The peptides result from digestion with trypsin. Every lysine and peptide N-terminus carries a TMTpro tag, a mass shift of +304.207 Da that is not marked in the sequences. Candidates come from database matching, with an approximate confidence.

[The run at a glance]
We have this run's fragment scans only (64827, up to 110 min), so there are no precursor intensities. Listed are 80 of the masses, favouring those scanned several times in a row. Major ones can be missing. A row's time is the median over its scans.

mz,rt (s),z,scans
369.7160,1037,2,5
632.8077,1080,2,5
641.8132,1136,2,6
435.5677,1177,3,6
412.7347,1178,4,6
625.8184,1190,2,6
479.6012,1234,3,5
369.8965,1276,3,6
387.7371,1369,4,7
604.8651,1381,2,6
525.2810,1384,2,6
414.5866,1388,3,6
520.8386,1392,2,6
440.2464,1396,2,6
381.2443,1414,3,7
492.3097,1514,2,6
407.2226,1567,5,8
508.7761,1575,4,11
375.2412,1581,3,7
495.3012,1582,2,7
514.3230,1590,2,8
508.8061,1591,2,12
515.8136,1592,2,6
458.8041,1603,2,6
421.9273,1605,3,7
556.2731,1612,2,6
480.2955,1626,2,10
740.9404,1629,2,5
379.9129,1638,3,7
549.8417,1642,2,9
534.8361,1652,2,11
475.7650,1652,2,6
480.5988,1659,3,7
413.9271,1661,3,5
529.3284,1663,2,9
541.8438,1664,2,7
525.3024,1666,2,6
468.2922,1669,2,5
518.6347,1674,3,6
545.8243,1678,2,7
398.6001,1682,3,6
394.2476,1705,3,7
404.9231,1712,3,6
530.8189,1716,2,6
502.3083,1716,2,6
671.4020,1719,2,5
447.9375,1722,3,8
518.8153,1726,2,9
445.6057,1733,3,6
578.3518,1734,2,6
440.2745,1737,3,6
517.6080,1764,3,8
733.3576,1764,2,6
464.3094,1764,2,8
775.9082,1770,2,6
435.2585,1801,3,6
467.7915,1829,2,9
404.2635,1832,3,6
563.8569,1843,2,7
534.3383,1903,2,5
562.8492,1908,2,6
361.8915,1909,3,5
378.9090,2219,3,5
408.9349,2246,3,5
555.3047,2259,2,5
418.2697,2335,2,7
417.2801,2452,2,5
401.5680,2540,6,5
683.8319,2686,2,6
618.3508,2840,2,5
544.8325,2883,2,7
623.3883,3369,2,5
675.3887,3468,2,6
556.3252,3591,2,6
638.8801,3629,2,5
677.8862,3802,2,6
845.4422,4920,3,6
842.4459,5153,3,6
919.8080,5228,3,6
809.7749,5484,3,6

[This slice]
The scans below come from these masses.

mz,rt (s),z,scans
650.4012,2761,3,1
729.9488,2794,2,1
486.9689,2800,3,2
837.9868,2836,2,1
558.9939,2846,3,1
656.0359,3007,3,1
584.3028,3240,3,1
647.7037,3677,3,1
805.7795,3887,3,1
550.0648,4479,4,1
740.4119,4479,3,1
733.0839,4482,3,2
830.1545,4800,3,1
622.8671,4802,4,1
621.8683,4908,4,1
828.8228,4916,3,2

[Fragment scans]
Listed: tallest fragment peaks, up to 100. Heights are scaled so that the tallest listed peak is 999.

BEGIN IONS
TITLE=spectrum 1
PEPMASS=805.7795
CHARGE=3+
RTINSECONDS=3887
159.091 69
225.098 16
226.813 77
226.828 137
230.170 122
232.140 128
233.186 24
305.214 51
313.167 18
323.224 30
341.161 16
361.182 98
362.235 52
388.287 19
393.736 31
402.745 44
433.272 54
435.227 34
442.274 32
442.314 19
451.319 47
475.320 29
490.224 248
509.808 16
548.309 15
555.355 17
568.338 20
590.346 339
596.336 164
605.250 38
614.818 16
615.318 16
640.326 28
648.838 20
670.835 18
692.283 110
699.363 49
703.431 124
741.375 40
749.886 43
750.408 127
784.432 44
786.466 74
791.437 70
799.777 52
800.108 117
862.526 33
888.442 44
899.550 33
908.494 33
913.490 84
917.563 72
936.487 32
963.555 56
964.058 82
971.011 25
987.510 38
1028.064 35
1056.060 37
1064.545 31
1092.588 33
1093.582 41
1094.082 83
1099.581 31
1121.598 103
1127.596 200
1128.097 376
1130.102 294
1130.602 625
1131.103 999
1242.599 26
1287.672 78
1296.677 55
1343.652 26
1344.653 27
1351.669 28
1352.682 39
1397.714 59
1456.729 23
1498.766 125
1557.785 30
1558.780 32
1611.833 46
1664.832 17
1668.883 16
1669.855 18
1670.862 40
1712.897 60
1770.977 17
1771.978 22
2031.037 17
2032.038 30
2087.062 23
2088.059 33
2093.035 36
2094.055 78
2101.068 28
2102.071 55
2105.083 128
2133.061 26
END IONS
Top hit: GLDITITTTAKSDEEGR
Confidence in the match: confident
Peak assignments:
- 232.140: y2
- 305.214: cleaved tag
- 361.182: y3
- 362.235: b1
- 475.320: b2
- 490.224: y4
- 590.346: b3
- 605.250: y5
- 640.326: y9-NH3^2+
- 648.838: y9^2+
- 692.283: y6
- 699.363: y10^2+
- 703.431: b4
- 741.375: y11-NH3^2+
- 749.886: y11^2+
- 786.466: b5-H2O
- 799.777: precursor-H2O^3+
- 800.108: precursor-NH3^3+
- 862.526: b11^2+
- 899.550: b6-H2O
- 913.490: y14^2+
- 917.563: b6
- 963.555: b13^2+
- 964.058: b13^2+ iso1
- 971.011: y15^2+
- 1028.064: b14^2+
- 1092.588: b15^2+
- 1296.677: y9
- 1397.714: y10
- 1498.766: y11
- 1611.833: y12
- 1712.897: y13

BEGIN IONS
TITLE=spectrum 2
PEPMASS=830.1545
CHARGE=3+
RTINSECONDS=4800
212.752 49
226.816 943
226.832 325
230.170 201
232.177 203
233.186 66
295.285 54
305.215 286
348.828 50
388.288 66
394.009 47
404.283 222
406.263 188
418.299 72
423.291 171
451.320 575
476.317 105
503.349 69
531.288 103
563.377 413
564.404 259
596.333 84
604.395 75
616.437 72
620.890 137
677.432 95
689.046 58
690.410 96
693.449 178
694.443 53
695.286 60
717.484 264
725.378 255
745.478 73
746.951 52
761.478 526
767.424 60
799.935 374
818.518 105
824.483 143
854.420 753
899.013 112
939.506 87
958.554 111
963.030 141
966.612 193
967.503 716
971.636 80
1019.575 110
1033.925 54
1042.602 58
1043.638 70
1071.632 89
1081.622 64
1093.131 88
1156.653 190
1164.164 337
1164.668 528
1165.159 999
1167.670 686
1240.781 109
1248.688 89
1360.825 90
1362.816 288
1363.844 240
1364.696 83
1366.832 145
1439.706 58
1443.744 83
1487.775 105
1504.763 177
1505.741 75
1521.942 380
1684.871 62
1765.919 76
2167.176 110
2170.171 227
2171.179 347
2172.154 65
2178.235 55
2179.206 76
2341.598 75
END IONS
Top hit: TW(kyn)EEIPALDKELK
Confidence in the match: fairly confident
Peak assignments:
- 305.215: cleaved tag
- 406.263: b1
- 451.320: y1
- 563.377: y4^2+
- 564.404: y2
- 596.333: b2
- 620.890: y5^2+
- 677.432: y6^2+
- 693.449: y3
- 725.378: b3
- 761.478: y8^2+
- 824.483: precursor-NH3^3+
- 854.420: b4
- 939.506: a5
- 958.554: internal PALDKE
- 963.030: b11^2+
- 967.503: b5
- 1019.575: b12^2+
- 1240.781: y5
- 1248.688: b8
- 1521.942: y8

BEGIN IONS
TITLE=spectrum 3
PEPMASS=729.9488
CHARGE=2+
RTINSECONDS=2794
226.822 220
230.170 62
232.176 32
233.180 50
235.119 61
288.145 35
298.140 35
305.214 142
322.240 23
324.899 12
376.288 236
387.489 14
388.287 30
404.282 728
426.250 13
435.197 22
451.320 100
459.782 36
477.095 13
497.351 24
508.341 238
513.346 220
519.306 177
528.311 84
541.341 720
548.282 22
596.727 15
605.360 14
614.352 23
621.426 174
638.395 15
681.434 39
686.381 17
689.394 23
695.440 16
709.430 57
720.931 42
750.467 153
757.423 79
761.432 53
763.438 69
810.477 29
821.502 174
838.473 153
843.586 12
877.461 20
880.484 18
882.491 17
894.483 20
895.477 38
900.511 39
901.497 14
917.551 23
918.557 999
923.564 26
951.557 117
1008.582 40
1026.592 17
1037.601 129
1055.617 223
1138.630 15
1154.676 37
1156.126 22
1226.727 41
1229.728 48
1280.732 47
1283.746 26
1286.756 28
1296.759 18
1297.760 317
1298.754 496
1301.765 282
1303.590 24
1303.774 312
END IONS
Top hit: VHPAELGK
Confidence in the match: confident
Peak assignments:
- 235.119: internal HP
- 298.140: internal PAE
- 305.214: cleaved tag
- 376.288: a1
- 404.282: b1
- 435.197: internal HPAE
- 451.320: y1
- 459.782: y6^2+
- 508.341: y2
- 513.346: a2
- 519.306: y7-H2O^2+
- 528.311: y7^2+
- 541.341: b2
- 621.426: y3
- 638.395: b3
- 681.434: a4
- 709.430: b4
- 750.467: y4
- 810.477: a5
- 821.502: y5
- 838.473: b5
- 918.557: y6
- 923.564: a6
- 951.557: b6
- 1008.582: b7
- 1037.601: y7-H2O
- 1055.617: y7

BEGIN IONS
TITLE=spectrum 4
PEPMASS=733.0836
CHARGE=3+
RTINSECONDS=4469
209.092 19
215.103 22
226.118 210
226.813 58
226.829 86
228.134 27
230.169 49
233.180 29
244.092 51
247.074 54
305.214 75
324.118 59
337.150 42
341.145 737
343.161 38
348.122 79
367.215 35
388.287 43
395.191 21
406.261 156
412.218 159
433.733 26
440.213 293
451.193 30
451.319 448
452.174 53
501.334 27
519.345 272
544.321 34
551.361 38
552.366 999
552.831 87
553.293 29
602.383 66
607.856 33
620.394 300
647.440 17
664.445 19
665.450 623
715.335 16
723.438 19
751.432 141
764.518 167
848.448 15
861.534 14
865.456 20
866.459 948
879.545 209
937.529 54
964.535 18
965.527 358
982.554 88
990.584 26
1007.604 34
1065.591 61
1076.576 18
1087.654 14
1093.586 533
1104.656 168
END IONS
Top hit: TITMDVQPQDVITK
Confidence in the match: confident
Peak assignments:
- 215.103: internal DV
- 226.118: internal QP
- 228.134: internal VQ
- 244.092: internal QD
- 247.074: internal MD
- 305.214: cleaved tag
- 341.145: internal PQD
- 343.161: internal DVQ
- 348.122: internal TMD
- 406.261: b1
- 440.213: internal DVQP
- 451.319: y1
- 501.334: b2-H2O
- 519.345: b2
- 544.321: y7-NH3^2+
- 552.366: y2
- 552.831: y7^2+
- 553.293: internal PQDVI
- 602.383: b3-H2O
- 607.856: y8-H2O^2+
- 620.394: b3
- 647.440: y3-H2O
- 665.450: y3
- 723.438: a4
- 751.432: b4
- 764.518: y4
- 848.448: b5-H2O
- 861.534: y5-H2O
- 866.459: b5
- 879.545: y5
- 937.529: a6
- 965.527: b6
- 990.584: y6-NH3
- 1007.604: y6
- 1065.591: a7
- 1093.586: b7
- 1104.656: y7

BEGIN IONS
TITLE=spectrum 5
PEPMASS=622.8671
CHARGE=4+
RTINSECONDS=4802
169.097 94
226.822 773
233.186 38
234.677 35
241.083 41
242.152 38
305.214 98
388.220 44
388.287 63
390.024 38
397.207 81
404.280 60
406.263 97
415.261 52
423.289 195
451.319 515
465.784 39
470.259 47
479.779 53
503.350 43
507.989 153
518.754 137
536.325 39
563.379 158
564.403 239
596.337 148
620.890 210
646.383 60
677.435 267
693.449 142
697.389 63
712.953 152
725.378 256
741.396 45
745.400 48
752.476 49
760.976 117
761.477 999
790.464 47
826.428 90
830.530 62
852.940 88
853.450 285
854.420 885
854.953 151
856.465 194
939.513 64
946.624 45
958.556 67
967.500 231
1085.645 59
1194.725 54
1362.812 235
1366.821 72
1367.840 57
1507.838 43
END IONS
Same neutral mass as scan 2, at another charge and at about the same time. The peaks in common include that scan's b5, y1, y2, y3, y4^2+, y5^2+, y6^2+ and y8^2+.
Top hit: TW(kyn)EEIPALDKELK
Confidence in the match: fairly confident
Peak assignments:
- 169.097: internal PA
- 305.214: cleaved tag
- 397.207: internal PALD
- 406.263: b1
- 451.319: y1
- 507.989: y8^3+
- 563.379: y4^2+
- 564.403: y2
- 596.337: b2
- 620.890: y5^2+
- 677.435: y6^2+
- 693.449: y3
- 697.389: a3
- 712.953: y7^2+
- 725.378: b3
- 752.476: y8-H2O^2+
- 761.477: y8^2+
- 790.464: internal LDKE
- 826.428: a4
- 854.420: b4
- 939.513: a5
- 958.556: internal PALDKE
- 967.500: b5

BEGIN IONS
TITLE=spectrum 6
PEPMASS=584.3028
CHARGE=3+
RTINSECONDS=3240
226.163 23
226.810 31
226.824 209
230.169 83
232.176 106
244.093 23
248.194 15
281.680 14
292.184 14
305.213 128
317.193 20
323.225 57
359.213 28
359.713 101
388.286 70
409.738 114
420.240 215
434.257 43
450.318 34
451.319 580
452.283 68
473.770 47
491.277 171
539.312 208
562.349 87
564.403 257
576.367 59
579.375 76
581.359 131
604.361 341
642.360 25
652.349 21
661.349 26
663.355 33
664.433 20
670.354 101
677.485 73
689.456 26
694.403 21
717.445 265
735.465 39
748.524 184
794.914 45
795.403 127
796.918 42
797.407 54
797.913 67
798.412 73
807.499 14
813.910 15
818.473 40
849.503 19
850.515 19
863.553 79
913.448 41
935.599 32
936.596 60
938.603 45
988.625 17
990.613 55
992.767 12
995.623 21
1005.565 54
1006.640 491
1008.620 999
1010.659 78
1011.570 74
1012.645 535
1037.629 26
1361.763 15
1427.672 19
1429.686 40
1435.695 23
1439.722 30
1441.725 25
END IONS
Top hit: FSMQDSGDQK
Confidence in the match: confident
Peak assignments:
- 226.163: y1^2+
- 281.680: y2-NH3^2+
- 305.213: cleaved tag
- 451.319: y1
- 452.283: b1
- 539.312: b2
- 562.349: y2-NH3
- 579.375: y2
- 642.360: a3
- 652.349: b3-H2O
- 670.354: b3
- 694.403: y3
- 798.412: b4
- 913.448: b5

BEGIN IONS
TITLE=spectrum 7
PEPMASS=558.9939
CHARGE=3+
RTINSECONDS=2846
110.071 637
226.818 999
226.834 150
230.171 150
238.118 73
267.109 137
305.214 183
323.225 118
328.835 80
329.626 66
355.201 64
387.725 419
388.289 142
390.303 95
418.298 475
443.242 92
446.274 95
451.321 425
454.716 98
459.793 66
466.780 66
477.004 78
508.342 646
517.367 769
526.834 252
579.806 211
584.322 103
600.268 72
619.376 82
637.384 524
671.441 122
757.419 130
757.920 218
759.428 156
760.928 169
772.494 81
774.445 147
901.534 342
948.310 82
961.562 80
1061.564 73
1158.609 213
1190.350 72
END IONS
Top hit: LVPGTEHEGK
Confidence in the match: confident
Peak assignments:
- 110.071: H immonium
- 267.109: internal EH
- 305.214: cleaved tag
- 355.201: internal VPGT
- 387.725: y4^2+
- 390.303: a1
- 418.298: b1
- 443.242: y5-H2O^2+
- 451.321: y1
- 508.342: y2
- 517.367: b2
- 579.806: y8^2+
- 584.322: b8^2+
- 619.376: y3-H2O
- 637.384: y3
- 671.441: b4
- 757.419: y4-NH3
- 772.494: b5
- 774.445: y4
- 901.534: b6
- 1061.564: y7
- 1158.609: y8

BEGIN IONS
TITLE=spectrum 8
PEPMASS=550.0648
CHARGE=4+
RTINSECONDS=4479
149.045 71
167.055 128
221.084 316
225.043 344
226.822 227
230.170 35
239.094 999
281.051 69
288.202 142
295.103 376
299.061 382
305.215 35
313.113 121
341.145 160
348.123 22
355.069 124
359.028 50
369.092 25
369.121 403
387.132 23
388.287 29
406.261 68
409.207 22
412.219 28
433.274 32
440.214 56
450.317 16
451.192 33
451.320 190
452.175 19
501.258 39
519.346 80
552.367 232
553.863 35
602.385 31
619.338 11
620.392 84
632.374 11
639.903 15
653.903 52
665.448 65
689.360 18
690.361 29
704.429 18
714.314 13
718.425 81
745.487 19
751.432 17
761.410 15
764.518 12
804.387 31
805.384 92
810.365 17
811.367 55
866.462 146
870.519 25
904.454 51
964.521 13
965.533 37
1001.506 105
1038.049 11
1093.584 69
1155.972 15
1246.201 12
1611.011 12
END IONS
Same neutral mass as scan 4, at another charge and at about the same time. Recurring here: that scan's b4, b5, b6, b7, y1, y2, y3 and y4.
Top hit: TITMDVQPQDVITK
Confidence in the match: confident
Peak assignments:
- 305.215: cleaved tag
- 406.261: b1
- 451.320: y1
- 519.346: b2
- 552.367: y2
- 602.385: b3-H2O
- 620.392: b3
- 665.448: y3
- 751.432: b4
- 764.518: y4
- 866.462: b5
- 965.533: b6
- 1093.584: b7

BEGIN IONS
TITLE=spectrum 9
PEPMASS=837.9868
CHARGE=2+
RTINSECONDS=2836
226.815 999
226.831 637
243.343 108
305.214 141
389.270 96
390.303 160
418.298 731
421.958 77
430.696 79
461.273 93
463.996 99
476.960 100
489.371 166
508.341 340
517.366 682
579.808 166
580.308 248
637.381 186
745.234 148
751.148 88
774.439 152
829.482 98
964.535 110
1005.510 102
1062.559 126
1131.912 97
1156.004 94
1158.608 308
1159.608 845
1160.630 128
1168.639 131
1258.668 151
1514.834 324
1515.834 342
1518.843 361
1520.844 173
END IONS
The same neutral mass as scan 7, at another charge and at about the same time. Recurring here: that scan's b1, b2, y2, y3, y4, y8 and y8^2+.
Top hit: LVPGTEHEGK
Confidence in the match: confident
Peak assignments:
- 305.214: cleaved tag
- 390.303: a1
- 418.298: b1
- 489.371: a2
- 508.341: y2
- 517.366: b2
- 579.808: y8^2+
- 637.381: y3
- 774.439: y4
- 1158.608: y8

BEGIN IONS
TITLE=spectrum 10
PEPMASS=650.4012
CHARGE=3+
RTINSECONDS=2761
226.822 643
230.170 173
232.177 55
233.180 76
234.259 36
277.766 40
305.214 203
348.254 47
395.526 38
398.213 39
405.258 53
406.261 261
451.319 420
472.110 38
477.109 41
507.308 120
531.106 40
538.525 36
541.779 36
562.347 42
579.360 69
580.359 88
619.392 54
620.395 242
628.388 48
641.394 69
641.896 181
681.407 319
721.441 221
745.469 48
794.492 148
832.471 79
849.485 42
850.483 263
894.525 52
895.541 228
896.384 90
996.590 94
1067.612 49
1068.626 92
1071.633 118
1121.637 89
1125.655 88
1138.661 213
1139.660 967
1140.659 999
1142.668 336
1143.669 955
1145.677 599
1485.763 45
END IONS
Top hit: none found

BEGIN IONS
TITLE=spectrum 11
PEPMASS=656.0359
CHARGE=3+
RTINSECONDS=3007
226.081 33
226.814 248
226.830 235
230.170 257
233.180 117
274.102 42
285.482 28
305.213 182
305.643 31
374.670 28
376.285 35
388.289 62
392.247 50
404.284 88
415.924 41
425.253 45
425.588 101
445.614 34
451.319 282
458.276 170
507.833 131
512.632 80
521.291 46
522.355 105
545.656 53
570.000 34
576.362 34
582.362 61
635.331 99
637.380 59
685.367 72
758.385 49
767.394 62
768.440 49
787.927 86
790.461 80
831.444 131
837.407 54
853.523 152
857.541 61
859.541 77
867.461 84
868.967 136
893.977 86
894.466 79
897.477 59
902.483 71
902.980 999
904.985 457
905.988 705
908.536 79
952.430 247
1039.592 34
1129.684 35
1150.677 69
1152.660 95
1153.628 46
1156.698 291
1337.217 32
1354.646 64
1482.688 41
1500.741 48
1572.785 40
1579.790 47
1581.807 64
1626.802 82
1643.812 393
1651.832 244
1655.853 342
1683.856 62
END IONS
Top hit: SENMADKMK
Confidence in the match: fairly confident
Peak assignments:
- 305.213: cleaved tag
- 392.247: b1
- 451.319: y1
- 507.833: y3^2+
- 521.291: b2
- 582.362: y2
- 635.331: b3
- 758.385: b8^2+
- 787.927: y8^2+
- 837.407: b5
- 952.430: b6
- 1129.684: y4
Probably mixed in: VTAVDAK/2 at m/z 656.41, with y2 522.355, b3 576.362, y3 637.380, b5 790.461, y6 908.536

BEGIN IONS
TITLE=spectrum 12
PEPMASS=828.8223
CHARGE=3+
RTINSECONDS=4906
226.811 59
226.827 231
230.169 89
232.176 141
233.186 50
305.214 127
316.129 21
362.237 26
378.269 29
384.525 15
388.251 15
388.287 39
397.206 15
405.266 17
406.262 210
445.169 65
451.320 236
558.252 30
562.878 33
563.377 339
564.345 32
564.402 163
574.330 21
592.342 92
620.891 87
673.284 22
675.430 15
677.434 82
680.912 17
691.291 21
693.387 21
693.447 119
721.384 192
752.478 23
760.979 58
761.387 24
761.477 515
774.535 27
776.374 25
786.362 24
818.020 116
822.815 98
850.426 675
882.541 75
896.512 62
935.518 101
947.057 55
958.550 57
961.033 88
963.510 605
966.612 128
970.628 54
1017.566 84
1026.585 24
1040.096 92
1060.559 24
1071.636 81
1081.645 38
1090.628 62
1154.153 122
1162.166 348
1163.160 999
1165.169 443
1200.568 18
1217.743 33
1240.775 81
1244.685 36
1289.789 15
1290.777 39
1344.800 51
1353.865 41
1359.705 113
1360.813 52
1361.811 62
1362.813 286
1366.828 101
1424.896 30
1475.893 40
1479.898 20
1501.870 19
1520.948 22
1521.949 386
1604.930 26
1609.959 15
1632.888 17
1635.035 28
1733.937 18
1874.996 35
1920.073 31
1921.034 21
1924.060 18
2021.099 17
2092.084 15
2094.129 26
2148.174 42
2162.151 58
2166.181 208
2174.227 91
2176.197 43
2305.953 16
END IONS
Relative to scan 5, the neutral mass is about 3.99 Da lighter. Shared peaks include that scan's b1, y1, y2, y3, y4^2+, y5^2+, y6^2+ and y8^2+. Moved by the same mass: that scan's b2 to 592.342, b3 to 721.384, b4 to 850.426, b5 to 963.510.
Top hit: TWEEIPALDKELK
Confidence in the match: confident
Peak assignments:
- 305.214: cleaved tag
- 316.129: internal WE
- 378.269: a1
- 397.206: internal PALD
- 406.262: b1
- 445.169: internal WEE
- 451.320: y1
- 558.252: internal WEEI
- 563.377: y4^2+
- 564.345: a2
- 564.402: y2
- 574.330: b2-H2O
- 592.342: b2
- 620.891: y5^2+
- 675.430: y3-H2O
- 677.434: y6^2+
- 693.387: a3
- 693.447: y3
- 721.384: b3
- 752.478: y8-H2O^2+
- 761.477: y8^2+
- 818.020: y9^2+
- 822.815: precursor-H2O^3+
- 850.426: b4
- 882.541: y10^2+
- 896.512: b10^2+
- 935.518: a5
- 947.057: y11^2+
- 958.550: internal PALDKE
- 961.033: b11^2+
- 963.510: b5
- 1017.566: b12^2+
- 1040.096: y12^2+
- 1060.559: b6
- 1240.775: y5
- 1244.685: b8
- 1353.865: y6
- 1359.705: b9
- 1424.896: y7
- 1521.949: y8
- 1635.035: y9

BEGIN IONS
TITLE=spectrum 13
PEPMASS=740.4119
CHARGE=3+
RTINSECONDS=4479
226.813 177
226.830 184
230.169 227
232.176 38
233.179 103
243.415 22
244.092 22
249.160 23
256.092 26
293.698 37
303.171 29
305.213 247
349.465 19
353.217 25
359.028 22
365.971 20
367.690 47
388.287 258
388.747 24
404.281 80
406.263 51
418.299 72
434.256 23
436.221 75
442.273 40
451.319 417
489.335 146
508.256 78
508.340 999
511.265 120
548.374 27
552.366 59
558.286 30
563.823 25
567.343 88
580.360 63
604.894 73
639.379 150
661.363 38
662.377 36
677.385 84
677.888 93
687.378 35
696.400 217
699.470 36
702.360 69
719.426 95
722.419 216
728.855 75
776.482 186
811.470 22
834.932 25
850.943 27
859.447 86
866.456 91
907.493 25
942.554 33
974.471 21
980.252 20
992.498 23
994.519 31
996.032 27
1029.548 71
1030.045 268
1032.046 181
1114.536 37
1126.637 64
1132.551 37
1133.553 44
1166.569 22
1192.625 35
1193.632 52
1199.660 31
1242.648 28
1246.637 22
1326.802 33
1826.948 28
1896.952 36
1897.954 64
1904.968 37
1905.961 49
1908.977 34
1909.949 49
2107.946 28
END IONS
Top hit: TITMDVQPQDVITK + a sodium ion in place of a proton (+21.982 Da) (site open)
Confidence in the match: tentative
Peak assignments:
- 305.213: cleaved tag
- 406.263: b1
- 451.319: y1
- 552.366: y2
- 563.823: y7^2+
- 677.385: y9^2+
- 677.888: y9^2+ iso1
- 850.943: y12^2+
- 866.456: b5
- 907.493: y13^2+
- 1126.637: y7

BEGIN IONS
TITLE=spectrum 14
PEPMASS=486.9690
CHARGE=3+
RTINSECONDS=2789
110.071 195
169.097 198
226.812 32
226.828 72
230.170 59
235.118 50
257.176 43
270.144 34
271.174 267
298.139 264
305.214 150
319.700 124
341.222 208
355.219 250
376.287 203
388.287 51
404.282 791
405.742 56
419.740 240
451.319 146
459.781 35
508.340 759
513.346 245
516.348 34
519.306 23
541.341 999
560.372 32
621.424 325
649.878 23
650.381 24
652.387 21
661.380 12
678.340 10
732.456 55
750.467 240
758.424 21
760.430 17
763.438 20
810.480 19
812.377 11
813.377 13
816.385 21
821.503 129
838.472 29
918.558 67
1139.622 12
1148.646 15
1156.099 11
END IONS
The same neutral mass as scan 3, in a different charge state and at about the same time. The peaks in common include scan 3's b5, y1, y2, y3, y4, y5, y6 and y6^2+.
Top hit: VHPAELGK
Confidence in the match: confident
Peak assignments:
- 110.071: H immonium
- 169.097: internal PA
- 235.118: internal HP
- 271.174: b2^2+
- 298.139: internal PAE
- 305.214: cleaved tag
- 319.700: b3^2+
- 355.219: b4^2+
- 376.287: a1
- 404.282: b1
- 419.740: b5^2+
- 451.319: y1
- 459.781: y6^2+
- 508.340: y2
- 513.346: a2
- 519.306: y7-H2O^2+
- 541.341: b2
- 621.424: y3
- 732.456: y4-H2O
- 750.467: y4
- 810.480: a5
- 821.503: y5
- 838.472: b5
- 918.558: y6

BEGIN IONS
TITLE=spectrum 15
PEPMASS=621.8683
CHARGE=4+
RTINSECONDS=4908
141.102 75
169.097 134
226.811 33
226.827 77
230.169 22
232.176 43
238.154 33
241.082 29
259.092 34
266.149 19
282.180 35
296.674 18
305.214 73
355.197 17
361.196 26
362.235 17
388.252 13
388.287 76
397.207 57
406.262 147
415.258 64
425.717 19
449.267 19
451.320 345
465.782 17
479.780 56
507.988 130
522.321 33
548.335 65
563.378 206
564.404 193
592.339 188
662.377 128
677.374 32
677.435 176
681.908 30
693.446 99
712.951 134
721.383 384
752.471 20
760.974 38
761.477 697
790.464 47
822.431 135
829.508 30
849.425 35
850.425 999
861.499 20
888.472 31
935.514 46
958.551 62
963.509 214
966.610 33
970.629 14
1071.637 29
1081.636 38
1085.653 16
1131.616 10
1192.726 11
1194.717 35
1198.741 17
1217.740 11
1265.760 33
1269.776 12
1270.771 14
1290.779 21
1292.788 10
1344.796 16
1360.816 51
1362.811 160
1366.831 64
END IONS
Same neutral mass as scan 12, in a different charge state and at about the same time. The peaks in common include scan 12's b4, b5, y1, y2, y3, y4^2+, y6^2+ and y8^2+.
Top hit: TWEEIPALDKELK
Confidence in the match: confident
Peak assignments:
- 141.102: internal PA-CO
- 169.097: internal PA
- 241.082: internal EE-H2O
- 259.092: internal EE
- 282.180: internal IPA
- 305.214: cleaved tag
- 397.207: internal PALD
- 406.262: b1
- 451.320: y1
- 507.988: y8^3+
- 548.335: internal DK
- 563.378: y4^2+
- 564.404: y2
- 592.339: b2
- 677.374: internal DKE
- 677.435: y6^2+
- 693.446: y3
- 712.951: y7^2+
- 721.383: b3
- 752.471: y8-H2O^2+
- 761.477: y8^2+
- 790.464: internal LDKE
- 822.431: a4
- 829.508: internal PALDK
- 850.425: b4
- 935.514: a5
- 958.551: internal PALDKE
- 963.509: b5

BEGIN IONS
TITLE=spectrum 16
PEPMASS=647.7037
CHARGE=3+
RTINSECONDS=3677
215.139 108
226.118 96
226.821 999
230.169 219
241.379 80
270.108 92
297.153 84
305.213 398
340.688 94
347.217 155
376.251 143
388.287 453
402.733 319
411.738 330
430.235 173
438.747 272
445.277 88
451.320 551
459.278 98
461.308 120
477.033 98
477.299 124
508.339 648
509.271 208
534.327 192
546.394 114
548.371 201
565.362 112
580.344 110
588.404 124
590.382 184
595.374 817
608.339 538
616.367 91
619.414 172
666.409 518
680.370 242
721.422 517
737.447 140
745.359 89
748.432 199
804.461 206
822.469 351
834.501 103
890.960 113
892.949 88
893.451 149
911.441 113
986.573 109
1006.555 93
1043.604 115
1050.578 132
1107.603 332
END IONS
Top hit: GM(ox)VITIDGPAASGK
Confidence in the match: confident
Peak assignments:
- 215.139: internal IT
- 226.118: internal GPA
- 270.108: internal DGP
- 297.153: internal GPAA
- 305.213: cleaved tag
- 451.320: y1
- 508.339: y2
- 509.271: b2
- 580.344: a3
- 595.374: y3
- 608.339: b3
- 666.409: y4
- 721.422: b4
- 737.447: y5
- 804.461: b5-H2O
- 822.469: b5
- 834.501: y6
- 1006.555: y8
- 1043.604: b8-CH4SO
- 1050.578: b7
- 1107.603: b8

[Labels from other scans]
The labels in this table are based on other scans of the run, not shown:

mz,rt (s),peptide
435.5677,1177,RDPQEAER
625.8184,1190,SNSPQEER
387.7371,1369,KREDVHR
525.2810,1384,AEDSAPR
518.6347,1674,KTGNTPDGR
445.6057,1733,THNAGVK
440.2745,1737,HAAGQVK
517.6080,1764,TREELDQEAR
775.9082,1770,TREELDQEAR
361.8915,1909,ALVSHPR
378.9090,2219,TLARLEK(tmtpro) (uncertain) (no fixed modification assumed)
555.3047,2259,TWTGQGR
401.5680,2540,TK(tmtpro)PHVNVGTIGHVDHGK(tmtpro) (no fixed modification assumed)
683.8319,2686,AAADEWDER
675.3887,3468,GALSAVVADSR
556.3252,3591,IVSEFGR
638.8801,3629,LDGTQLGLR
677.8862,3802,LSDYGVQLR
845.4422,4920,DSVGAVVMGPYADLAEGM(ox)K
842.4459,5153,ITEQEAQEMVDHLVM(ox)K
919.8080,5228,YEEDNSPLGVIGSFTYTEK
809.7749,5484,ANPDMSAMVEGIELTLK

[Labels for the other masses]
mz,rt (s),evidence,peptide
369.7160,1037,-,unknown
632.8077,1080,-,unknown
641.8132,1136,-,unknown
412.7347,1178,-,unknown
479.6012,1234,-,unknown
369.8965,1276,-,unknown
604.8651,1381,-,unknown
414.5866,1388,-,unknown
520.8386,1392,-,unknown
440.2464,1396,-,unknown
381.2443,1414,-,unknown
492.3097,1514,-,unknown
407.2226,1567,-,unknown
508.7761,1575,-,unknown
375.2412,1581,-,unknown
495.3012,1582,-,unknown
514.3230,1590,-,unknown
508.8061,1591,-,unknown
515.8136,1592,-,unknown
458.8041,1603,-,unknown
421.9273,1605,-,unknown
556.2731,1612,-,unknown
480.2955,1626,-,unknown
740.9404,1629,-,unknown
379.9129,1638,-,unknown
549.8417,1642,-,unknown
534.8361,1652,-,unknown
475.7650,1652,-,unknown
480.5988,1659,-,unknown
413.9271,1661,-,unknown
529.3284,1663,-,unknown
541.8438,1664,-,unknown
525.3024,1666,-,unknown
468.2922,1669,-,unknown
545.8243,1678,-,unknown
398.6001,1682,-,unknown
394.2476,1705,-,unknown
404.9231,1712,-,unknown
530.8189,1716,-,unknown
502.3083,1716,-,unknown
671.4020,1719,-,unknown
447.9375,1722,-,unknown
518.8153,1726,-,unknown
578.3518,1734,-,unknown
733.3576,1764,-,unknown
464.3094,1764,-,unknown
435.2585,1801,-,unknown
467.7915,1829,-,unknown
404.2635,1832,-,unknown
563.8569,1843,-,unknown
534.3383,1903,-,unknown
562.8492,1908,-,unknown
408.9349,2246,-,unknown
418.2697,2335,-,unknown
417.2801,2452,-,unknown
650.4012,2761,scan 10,unknown
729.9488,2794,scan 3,VHPAELGK
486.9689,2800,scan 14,VHPAELGK
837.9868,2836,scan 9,LVPGTEHEGK
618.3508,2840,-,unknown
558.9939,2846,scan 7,LVPGTEHEGK
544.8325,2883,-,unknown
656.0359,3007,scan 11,SENMADKMK
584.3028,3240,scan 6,FSMQDSGDQK
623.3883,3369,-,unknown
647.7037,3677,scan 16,GM(ox)VITIDGPAASGK
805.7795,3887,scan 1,GLDITITTTAKSDEEGR
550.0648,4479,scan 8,TITMDVQPQDVITK
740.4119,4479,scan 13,"TITMDVQPQDVITK, carrying a sodium ion in place of a proton (+21.982 Da) at an undetermined site (only a guess)"
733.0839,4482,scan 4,TITMDVQPQDVITK
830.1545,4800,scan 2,TW(kyn)EEIPALDKELK
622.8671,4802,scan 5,TW(kyn)EEIPALDKELK
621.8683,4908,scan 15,TWEEIPALDKELK
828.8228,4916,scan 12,TWEEIPALDKELK